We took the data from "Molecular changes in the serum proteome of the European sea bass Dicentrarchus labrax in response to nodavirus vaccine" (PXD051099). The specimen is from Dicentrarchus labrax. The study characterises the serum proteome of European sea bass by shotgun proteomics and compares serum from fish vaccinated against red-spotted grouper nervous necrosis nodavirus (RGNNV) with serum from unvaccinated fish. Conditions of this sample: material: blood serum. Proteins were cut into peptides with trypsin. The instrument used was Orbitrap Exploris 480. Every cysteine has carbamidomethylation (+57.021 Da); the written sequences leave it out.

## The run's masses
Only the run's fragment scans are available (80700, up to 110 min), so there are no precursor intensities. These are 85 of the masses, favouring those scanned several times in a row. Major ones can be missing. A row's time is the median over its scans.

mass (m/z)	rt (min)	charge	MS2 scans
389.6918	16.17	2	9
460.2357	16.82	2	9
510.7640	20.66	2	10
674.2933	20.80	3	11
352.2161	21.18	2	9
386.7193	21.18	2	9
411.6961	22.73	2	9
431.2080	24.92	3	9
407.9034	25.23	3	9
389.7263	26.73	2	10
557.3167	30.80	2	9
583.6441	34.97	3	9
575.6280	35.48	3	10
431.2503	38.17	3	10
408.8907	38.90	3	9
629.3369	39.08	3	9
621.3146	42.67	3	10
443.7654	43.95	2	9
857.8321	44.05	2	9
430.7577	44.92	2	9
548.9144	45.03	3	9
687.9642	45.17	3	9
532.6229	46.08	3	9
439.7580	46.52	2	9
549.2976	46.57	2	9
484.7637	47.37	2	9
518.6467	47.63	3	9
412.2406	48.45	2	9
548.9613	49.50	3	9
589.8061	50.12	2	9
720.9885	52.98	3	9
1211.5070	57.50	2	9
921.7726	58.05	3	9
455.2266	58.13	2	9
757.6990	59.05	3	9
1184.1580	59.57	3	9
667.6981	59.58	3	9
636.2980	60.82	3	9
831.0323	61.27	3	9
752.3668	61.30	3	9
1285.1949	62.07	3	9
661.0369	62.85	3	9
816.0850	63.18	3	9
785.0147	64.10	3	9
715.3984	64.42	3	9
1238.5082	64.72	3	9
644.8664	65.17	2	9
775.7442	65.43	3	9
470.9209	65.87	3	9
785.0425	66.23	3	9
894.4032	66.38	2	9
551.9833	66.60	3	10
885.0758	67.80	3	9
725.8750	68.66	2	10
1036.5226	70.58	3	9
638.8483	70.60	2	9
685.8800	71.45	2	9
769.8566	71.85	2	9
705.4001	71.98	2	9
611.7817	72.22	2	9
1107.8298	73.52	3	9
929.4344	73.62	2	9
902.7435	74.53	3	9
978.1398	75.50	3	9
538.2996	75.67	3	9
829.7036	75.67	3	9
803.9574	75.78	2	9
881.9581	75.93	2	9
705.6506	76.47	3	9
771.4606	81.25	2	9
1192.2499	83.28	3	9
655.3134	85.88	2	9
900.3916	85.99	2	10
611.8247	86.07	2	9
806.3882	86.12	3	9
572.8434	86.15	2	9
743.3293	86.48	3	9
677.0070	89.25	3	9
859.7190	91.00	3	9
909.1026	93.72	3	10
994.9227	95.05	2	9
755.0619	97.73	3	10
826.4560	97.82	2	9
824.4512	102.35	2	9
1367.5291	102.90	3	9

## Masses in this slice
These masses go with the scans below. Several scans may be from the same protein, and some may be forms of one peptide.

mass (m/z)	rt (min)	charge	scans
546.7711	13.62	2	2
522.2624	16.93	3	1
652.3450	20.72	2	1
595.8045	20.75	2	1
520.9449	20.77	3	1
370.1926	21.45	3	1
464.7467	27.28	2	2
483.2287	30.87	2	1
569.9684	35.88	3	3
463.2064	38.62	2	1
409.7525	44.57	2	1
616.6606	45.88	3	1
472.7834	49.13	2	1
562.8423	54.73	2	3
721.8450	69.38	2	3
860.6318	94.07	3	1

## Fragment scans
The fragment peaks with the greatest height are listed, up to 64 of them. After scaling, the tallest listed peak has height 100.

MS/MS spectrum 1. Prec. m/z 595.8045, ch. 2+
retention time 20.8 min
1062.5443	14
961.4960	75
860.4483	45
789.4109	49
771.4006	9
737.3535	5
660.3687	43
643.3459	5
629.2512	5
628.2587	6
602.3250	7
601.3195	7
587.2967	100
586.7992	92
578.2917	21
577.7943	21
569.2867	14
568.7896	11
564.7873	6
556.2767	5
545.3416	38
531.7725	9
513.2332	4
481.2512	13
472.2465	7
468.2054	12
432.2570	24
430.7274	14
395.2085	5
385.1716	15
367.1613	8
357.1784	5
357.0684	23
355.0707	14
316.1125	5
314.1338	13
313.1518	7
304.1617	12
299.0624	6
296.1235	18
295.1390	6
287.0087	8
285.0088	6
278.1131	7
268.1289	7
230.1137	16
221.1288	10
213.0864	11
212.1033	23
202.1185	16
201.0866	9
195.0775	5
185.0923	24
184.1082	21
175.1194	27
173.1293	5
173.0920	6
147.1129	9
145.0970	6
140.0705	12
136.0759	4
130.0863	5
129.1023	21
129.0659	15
Candidate sequences:
#1 QTTAEDIKER: near certain
Labelled peaks:
175.1194	y1
304.1617	y2
432.2570	y3
545.3416	y4
660.3687	y5
789.4109	y6
395.2085	y6++
860.4483	y7
430.7274	y7++
961.4960	y8
481.2512	y8++
1062.5443	y9
531.7725	y9++
230.1137	b2
643.3459	y5-NH3
771.4006	y6-H2O
472.2465	y8-H2O++
212.1033	b2-H2O
213.0864	b2-NH3
313.1518	b3-H2O
314.1338	b3-NH3
385.1716	b4-NH3
513.2332	b5-H2O
628.2587	b6-H2O
202.1185	a2
586.7992	prec-H2O++
587.2967	prec-NH3++
145.0970	TA-CO internal
173.0920	TA internal
201.0866	AE internal
316.1125	AED internal

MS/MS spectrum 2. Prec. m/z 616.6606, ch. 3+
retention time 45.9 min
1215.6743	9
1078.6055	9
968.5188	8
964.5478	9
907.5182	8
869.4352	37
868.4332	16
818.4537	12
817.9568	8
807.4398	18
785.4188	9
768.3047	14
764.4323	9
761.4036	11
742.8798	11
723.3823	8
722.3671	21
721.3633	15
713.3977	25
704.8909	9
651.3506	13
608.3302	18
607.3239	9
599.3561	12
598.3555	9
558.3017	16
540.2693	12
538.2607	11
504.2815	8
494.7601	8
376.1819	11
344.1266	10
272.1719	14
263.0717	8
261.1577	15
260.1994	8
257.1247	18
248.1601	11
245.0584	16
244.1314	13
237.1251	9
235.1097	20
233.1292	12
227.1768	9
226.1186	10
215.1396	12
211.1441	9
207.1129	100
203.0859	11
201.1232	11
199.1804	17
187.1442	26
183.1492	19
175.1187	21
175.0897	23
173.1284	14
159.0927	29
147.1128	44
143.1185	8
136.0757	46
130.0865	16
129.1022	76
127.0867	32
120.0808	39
Candidate sequences:
#1 SFSTPIHNSLIFKDNK: near certain
Labelled peaks:
147.1128	y1
261.1577	y2
376.1819	y3
504.2815	y4
651.3506	y5
764.4323	y6
964.5478	y8
1078.6055	y9
608.3302	y10++
713.3977	y12++
807.4398	y14++
235.1097	b2
129.1022	y1-H2O
130.0865	y1-NH3
244.1314	y2-NH3
704.8909	y12-NH3++
785.4188	b14-H2O++
207.1129	a2
120.0808	imm. F

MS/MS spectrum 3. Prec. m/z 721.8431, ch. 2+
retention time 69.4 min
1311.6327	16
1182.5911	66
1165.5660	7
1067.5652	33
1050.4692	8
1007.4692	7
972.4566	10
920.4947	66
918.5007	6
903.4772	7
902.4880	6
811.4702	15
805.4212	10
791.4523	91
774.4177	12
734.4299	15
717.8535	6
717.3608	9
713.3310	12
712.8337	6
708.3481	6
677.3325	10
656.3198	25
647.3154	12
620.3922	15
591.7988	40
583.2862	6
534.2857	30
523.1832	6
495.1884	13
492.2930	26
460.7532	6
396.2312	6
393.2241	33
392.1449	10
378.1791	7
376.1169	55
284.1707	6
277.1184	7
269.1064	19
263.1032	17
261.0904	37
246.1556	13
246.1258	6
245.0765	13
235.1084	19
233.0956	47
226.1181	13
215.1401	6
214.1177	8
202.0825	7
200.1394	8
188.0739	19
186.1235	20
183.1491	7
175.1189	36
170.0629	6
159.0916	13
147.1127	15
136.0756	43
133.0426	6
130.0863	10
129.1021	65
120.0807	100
Candidate sequences: not identified

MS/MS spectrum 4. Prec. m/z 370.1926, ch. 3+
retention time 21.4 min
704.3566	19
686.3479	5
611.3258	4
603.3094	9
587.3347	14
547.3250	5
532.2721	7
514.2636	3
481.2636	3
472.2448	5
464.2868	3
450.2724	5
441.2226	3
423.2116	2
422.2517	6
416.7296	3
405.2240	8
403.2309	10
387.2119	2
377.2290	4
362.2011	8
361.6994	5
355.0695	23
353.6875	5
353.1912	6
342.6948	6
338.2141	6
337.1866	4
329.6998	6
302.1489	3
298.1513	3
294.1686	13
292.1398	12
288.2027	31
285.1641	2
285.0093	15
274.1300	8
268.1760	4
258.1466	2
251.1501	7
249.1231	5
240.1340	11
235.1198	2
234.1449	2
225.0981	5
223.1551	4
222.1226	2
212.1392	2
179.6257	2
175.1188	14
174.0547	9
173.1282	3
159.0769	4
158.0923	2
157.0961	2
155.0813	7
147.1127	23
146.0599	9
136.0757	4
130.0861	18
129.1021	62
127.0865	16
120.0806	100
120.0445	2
Candidate sequences:
#1 FEKTAEDLR: near certain
Labelled peaks:
175.1188	y1
288.2027	y2
403.2309	y3
532.2721	y4
603.3094	y5
704.3566	y6
416.7296	y7++
158.0923	y1-NH3
514.2636	y4-H2O
686.3479	y6-H2O
472.2448	y8-H2O++
249.1231	a2
120.0806	imm. F

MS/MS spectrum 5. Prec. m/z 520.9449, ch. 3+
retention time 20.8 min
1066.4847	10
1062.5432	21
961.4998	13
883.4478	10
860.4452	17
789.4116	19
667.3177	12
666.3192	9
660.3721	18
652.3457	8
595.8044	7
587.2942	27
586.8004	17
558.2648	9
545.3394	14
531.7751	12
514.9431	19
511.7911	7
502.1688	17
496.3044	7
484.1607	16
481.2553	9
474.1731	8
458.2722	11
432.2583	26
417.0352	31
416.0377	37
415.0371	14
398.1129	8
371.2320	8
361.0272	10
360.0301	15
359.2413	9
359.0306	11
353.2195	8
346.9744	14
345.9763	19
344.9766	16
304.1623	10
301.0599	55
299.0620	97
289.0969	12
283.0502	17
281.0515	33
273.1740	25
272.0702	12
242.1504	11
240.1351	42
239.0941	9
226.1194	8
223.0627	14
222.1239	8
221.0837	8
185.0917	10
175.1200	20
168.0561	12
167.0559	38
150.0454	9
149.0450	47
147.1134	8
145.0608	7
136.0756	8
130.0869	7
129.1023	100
Compared with scan 1, the neutral mass is about 370.22 Da heavier. Recurring here: that scan's y4, y5, y6, y7, y8, y8++, y9 and y9++.
Candidate sequences:
#1 EKIQTTAEDIKER: near certain
Labelled peaks:
175.1200	y1
304.1623	y2
432.2583	y3
545.3394	y4
273.1740	y4++
660.3721	y5
789.4116	y6
860.4452	y7
961.4998	y8
481.2553	y8++
1062.5432	y9
531.7751	y9++
595.8044	y10++
652.3457	y11++
371.2320	b3
586.8004	y10-H2O++
587.2942	y10-NH3++
240.1351	b2-H2O
353.2195	b3-H2O
883.4478	b8-H2O
514.9431	prec-H2O+++

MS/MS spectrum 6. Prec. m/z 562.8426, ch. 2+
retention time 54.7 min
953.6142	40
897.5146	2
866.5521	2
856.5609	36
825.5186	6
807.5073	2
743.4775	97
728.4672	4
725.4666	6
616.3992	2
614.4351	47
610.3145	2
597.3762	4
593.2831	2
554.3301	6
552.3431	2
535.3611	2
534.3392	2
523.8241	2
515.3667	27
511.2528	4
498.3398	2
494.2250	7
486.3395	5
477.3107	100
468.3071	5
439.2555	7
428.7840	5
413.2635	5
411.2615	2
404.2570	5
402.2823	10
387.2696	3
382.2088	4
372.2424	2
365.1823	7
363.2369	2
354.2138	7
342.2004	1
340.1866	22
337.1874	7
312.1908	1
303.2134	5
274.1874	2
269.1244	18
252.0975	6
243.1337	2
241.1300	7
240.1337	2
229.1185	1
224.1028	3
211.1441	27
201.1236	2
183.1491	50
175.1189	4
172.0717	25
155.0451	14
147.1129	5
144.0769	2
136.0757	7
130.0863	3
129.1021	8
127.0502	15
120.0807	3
Candidate sequences: unknown

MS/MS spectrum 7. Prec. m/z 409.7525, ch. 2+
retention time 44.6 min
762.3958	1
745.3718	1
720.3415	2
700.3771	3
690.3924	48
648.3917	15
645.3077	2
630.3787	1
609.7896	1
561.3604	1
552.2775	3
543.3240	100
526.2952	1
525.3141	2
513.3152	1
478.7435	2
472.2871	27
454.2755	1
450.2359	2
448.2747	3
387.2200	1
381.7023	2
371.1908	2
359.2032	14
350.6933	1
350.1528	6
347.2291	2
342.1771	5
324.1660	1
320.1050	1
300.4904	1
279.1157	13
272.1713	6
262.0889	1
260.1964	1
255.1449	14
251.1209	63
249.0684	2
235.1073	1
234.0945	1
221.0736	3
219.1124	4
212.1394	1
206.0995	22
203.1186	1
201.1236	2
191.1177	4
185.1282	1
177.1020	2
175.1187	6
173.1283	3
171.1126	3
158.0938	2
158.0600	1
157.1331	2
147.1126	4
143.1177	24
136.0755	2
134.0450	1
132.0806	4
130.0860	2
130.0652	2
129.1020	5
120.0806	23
Candidate sequences:
#1 GISLTSLK: very likely
Labelled peaks:
147.1126	y1
260.1964	y2
347.2291	y3
448.2747	y4
561.3604	y5
648.3917	y6
171.1126	b2
129.1020	y1-H2O
130.0860	y1-NH3
630.3787	y6-H2O
143.1177	a2

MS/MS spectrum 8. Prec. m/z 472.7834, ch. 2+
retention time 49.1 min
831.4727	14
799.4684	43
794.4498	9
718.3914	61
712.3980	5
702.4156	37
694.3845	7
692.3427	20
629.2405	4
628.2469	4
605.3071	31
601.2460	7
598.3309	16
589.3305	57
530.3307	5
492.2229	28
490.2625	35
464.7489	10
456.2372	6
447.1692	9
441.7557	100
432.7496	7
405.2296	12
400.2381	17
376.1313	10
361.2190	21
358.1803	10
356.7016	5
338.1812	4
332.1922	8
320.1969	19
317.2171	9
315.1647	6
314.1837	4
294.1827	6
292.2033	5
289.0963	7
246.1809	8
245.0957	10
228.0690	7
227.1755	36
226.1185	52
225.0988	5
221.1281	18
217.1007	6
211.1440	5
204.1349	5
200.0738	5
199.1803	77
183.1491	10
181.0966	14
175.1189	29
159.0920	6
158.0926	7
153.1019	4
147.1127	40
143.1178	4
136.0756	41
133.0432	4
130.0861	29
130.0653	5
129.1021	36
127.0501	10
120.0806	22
Candidate sequences:
#1 LLLLCQGK: near certain
Labelled peaks:
147.1127	y1
204.1349	y2
332.1922	y3
492.2229	y4
605.3071	y5
718.3914	y6
831.4727	y7
227.1755	b2
129.1021	y1-H2O
130.0861	y1-NH3
314.1837	y3-H2O
315.1647	y3-NH3
199.1803	a2
133.0432	imm. C(cam)

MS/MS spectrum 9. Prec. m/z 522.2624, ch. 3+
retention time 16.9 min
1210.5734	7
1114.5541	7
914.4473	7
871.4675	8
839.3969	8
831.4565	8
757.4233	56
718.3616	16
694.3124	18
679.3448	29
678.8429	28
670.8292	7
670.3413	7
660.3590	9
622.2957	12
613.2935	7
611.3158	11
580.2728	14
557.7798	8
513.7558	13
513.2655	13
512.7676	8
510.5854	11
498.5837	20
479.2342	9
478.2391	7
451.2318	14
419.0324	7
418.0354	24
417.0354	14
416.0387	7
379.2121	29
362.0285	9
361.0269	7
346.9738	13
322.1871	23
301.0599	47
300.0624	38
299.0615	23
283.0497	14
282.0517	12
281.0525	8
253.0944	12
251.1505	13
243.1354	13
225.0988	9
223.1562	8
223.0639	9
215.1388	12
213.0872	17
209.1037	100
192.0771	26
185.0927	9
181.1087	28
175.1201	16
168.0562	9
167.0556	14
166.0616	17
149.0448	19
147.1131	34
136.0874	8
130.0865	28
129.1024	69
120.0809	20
Candidate sequences:
#1 AHLEENNPERVEK: near certain
Labelled peaks:
147.1131	y1
660.3590	y5
757.4233	y6
379.2121	y6++
871.4675	y7
1114.5541	y9
557.7798	y9++
622.2957	y10++
678.8429	y11++
498.5837	y12+++
209.1037	b2
322.1871	b3
451.2318	b4
580.2728	b5
694.3124	b6
129.1024	y1-H2O
130.0865	y1-NH3
613.2935	y10-H2O++
181.1087	a2
611.3158	PERVE internal
679.3448	y11++ 13C

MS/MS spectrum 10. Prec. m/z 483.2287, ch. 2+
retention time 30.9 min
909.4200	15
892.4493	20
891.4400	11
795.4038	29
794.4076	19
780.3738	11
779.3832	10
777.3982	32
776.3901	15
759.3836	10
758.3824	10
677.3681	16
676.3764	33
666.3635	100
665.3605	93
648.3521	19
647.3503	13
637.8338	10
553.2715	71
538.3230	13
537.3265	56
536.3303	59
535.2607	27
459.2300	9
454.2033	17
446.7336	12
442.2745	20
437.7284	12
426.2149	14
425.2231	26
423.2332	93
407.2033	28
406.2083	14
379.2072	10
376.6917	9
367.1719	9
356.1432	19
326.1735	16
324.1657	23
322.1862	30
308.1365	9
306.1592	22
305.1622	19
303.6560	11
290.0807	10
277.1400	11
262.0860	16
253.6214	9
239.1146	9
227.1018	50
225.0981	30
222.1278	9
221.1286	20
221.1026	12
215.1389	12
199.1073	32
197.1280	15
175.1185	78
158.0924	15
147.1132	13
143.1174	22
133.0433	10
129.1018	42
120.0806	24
Candidate sequences:
#1 CESFPVAR: long shot
Labelled peaks:
175.1185	y1
442.2745	y4
676.3764	y6
290.0807	b2
158.0924	y1-NH3
133.0433	a1
262.0860	a2
120.0806	imm. F

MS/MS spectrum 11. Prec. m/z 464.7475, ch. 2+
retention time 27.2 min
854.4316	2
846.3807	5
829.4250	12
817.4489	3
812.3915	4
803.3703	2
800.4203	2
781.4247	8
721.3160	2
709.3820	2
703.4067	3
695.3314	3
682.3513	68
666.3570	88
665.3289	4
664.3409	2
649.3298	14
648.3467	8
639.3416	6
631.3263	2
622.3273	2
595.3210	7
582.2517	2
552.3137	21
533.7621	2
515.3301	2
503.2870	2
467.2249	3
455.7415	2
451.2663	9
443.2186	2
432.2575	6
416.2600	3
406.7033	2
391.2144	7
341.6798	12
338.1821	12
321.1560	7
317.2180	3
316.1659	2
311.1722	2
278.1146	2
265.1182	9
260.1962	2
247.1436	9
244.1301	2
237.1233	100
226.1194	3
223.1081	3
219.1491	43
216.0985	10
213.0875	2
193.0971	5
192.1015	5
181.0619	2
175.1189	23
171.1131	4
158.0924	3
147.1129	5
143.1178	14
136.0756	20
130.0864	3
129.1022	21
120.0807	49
Candidate sequences: no reliable match

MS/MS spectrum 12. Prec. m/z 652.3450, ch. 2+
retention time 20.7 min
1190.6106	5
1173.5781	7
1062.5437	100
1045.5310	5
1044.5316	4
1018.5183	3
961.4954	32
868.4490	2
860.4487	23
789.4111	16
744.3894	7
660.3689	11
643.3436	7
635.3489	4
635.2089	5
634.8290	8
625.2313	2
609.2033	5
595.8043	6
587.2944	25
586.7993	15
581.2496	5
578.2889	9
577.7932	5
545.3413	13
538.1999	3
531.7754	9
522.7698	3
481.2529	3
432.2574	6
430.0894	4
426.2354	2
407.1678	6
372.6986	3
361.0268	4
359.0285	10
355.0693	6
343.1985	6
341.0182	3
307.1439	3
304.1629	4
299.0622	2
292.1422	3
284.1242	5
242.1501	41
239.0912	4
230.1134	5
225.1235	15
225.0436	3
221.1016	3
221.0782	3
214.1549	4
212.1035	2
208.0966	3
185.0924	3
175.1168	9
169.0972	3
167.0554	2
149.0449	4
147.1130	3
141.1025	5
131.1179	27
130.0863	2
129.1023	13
Against scan 1, the neutral mass is about 113.08 Da heavier. The peaks in common include scan 1's y4, y5, y6, y7, y8, y8++, y9 and y9++. Shifted by that mass: scan 1's b2 to 343.1985 (b3 here).
Candidate sequences:
#1 IQTTAEDIKER: near certain
Labelled peaks:
175.1168	y1
304.1629	y2
432.2574	y3
545.3413	y4
660.3689	y5
789.4111	y6
860.4487	y7
961.4954	y8
481.2529	y8++
1062.5437	y9
531.7754	y9++
1190.6106	y10
595.8043	y10++
242.1501	b2
343.1985	b3
1044.5316	y9-H2O
522.7698	y9-H2O++
1173.5781	y10-NH3
586.7993	y10-H2O++
587.2944	y10-NH3++
225.1235	b2-NH3
426.2354	b4-H2O
214.1549	a2
643.3436	prec-H2O++
212.1035	QT-H2O internal
230.1134	QT internal
1045.5310	y9-H2O 13C

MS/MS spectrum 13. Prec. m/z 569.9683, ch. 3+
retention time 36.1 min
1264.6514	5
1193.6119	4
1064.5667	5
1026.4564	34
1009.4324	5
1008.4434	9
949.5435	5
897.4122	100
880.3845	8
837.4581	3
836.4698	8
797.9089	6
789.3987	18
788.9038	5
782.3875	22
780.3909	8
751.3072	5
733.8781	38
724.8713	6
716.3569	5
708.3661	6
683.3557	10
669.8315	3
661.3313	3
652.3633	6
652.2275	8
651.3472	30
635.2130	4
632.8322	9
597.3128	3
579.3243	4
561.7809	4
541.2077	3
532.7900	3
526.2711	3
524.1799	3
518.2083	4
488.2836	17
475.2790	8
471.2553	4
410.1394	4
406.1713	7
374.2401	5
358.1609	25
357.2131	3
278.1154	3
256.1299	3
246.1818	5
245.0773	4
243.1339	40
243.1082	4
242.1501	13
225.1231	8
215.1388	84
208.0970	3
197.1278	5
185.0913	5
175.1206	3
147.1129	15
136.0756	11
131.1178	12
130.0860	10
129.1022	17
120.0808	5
Compared with scan 12, this peptide measures about 404.21 Da heavier. Shared peaks include scan 12's b2. Moved by the same mass: that scan's y1 to 579.3243 (y4 here), y2 to 708.3661 (y5 here), y3 to 836.4698 (y6 here), y4 to 949.5435 (y7 here), y5 to 1064.5667 (y8 here).
Candidate sequences:
#1 IQTTAEDIKERFEK: near certain
Labelled peaks:
147.1129	y1
579.3243	y4
708.3661	y5
836.4698	y6
949.5435	y7
475.2790	y7++
1064.5667	y8
532.7900	y8++
1193.6119	y9
597.3128	y9++
1264.6514	y10
632.8322	y10++
683.3557	y11++
733.8781	y12++
797.9089	y13++
242.1501	b2
129.1022	y1-H2O
130.0860	y1-NH3
724.8713	y12-H2O++
788.9038	y13-H2O++
789.3987	y13-NH3++
225.1231	b2-NH3
357.2131	DIK internal
120.0808	imm. F
Looks chimeric with: LEDMYNQVK (2+, m/z 570.27): b2 243.1339, y2 246.1818, b3 358.1609, y3 374.2401, y4 488.2836, y5 651.3472, y6 782.3875, y7 897.4122, y8 1026.4564

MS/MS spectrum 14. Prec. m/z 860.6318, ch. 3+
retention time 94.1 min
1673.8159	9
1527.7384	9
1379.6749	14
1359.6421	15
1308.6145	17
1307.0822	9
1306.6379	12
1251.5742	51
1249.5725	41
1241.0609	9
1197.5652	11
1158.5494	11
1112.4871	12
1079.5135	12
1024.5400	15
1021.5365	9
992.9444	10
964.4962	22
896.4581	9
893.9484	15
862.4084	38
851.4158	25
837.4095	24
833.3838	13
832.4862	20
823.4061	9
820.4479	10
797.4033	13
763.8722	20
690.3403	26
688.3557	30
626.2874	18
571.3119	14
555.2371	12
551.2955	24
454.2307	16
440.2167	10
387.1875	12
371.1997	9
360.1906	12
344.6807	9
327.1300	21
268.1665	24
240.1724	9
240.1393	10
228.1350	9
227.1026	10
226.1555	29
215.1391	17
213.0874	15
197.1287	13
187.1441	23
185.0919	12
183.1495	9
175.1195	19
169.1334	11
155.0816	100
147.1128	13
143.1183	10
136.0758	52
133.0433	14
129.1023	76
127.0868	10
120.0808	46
Candidate sequences: none found

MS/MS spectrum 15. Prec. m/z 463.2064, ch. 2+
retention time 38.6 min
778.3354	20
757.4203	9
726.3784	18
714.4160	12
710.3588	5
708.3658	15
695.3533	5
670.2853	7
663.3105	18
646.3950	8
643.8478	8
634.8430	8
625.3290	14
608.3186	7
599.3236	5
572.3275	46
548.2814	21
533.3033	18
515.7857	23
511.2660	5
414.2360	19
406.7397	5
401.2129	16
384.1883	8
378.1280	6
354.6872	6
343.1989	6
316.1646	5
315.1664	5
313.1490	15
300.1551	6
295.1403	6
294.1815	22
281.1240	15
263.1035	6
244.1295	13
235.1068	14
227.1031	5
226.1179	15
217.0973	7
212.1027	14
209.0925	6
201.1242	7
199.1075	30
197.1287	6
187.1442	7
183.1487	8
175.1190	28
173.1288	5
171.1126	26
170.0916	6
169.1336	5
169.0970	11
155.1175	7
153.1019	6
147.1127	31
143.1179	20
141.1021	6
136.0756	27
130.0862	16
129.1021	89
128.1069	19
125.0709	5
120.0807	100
Candidate sequences:
#1 FDDFPER: near certain
Labelled peaks:
175.1190	y1
401.2129	y3
548.2814	y4
663.3105	y5
778.3354	y6
263.1035	b2
378.1280	b3
384.1883	y3-NH3
235.1068	a2
120.0807	imm. F

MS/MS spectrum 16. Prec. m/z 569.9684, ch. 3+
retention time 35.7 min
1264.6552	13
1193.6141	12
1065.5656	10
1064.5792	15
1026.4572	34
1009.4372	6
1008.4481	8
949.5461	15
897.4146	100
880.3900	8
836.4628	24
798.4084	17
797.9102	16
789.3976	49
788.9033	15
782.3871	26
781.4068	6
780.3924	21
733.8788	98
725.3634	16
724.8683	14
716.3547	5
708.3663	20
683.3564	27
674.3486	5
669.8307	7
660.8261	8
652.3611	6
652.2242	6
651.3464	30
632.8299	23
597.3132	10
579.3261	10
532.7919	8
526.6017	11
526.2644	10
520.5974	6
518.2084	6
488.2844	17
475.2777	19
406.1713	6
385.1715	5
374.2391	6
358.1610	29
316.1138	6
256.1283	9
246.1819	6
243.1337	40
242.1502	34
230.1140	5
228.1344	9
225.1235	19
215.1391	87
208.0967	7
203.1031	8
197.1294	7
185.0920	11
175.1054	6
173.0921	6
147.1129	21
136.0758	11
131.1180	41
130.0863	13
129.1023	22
The same precursor as scan 13 and at about the same time. Recurring here: that scan's y8++, y9, y9++, y10, y10++, y11++, y12++ and y13++.
Candidate sequences:
#1 IQTTAEDIKERFEK: near certain
Labelled peaks:
147.1129	y1
579.3261	y4
708.3663	y5
836.4628	y6
949.5461	y7
475.2777	y7++
1064.5792	y8
532.7919	y8++
1193.6141	y9
597.3132	y9++
1264.6552	y10
632.8299	y10++
683.3564	y11++
733.8788	y12++
797.9102	y13++
242.1502	b2
129.1023	y1-H2O
130.0863	y1-NH3
674.3486	y11-H2O++
724.8683	y12-H2O++
725.3634	y12-NH3++
788.9033	y13-H2O++
789.3976	y13-NH3++
225.1235	b2-NH3
173.0921	TA internal
185.0920	TT-H2O internal
203.1031	TT internal
230.1140	QT internal
316.1138	AED internal
798.4084	y13++ 13C
Looks chimeric with: LEDMYNQVK (2+, m/z 570.27): b2 243.1337, y2 246.1819, b3 358.1610, y3 374.2391, y4 488.2844, y5 651.3464, y6 782.3871, y7 897.4146, y8 1026.4572

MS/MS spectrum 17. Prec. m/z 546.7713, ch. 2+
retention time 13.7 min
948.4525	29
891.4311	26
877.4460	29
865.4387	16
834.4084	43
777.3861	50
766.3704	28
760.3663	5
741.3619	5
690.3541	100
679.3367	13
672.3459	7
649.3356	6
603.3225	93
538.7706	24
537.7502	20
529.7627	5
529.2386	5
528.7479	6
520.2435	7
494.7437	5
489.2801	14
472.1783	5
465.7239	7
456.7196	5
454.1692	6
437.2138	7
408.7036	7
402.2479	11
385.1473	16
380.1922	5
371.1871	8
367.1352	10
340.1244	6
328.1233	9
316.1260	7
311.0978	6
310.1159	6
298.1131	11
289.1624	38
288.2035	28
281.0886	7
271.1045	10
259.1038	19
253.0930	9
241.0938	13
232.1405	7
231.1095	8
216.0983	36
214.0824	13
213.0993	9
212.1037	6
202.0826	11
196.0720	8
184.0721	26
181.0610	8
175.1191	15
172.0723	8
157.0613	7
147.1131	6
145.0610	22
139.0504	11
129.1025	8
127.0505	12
Candidate sequences:
#1 SQVENMKEK: very likely
Labelled peaks:
147.1131	y1
649.3356	y5
877.4460	y7
216.0983	b2
129.1025	y1-H2O
760.3663	y6-H2O
494.7437	y8-NH3++

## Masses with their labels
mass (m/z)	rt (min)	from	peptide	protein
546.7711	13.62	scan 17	SQVENMKEK	apoea
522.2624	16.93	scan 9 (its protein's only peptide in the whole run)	AHLEENNPERVEK	tpt1 (rests on one peptide)
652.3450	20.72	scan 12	IQTTAEDIKER	apoea
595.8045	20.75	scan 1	QTTAEDIKER	apoea
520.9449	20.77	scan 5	EKIQTTAEDIKER	apoea
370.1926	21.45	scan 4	FEKTAEDLR	apoea
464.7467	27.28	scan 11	unknown	-
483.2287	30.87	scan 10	CESFPVAR (only a guess)	Galectin 3 binding protein, tandem duplicate 1 (A0A8C4HDR8), if the peptide is right
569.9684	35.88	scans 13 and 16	IQTTAEDIKERFEK	apoea
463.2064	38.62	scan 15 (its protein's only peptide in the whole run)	FDDFPER	AQP1 (rests on one peptide)
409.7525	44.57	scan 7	GISLTSLK	Galectin 3 binding protein, tandem duplicate 1 (A0A8C4HDR8)
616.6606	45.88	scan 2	SFSTPIHNSLIFKDNK	Galectin 3 binding protein, tandem duplicate 1 (A0A8C4HDR8)
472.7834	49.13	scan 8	LLLLCQGK	Galectin 3 binding protein, tandem duplicate 1 (A0A8C4HDR8)
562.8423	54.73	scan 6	unknown	-
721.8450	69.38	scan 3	unknown	-
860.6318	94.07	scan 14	unknown	-

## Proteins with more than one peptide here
- Scans 1, 4, 5, 12, 13, 16 and 17: 6 peptides of Apolipoprotein Ea (apoea, A0A8C4E134). These scans cover residues 209-237 of its 257 residues.
- Scans 2, 7 and 8: 3 peptides of Galectin 3 binding protein, tandem duplicate 1 (LOC127356316, A0A8C4HDR8). These scans cover residues 372-379, 488-503 and 550-557 of its 600 residues. Scan 10 may belong here too.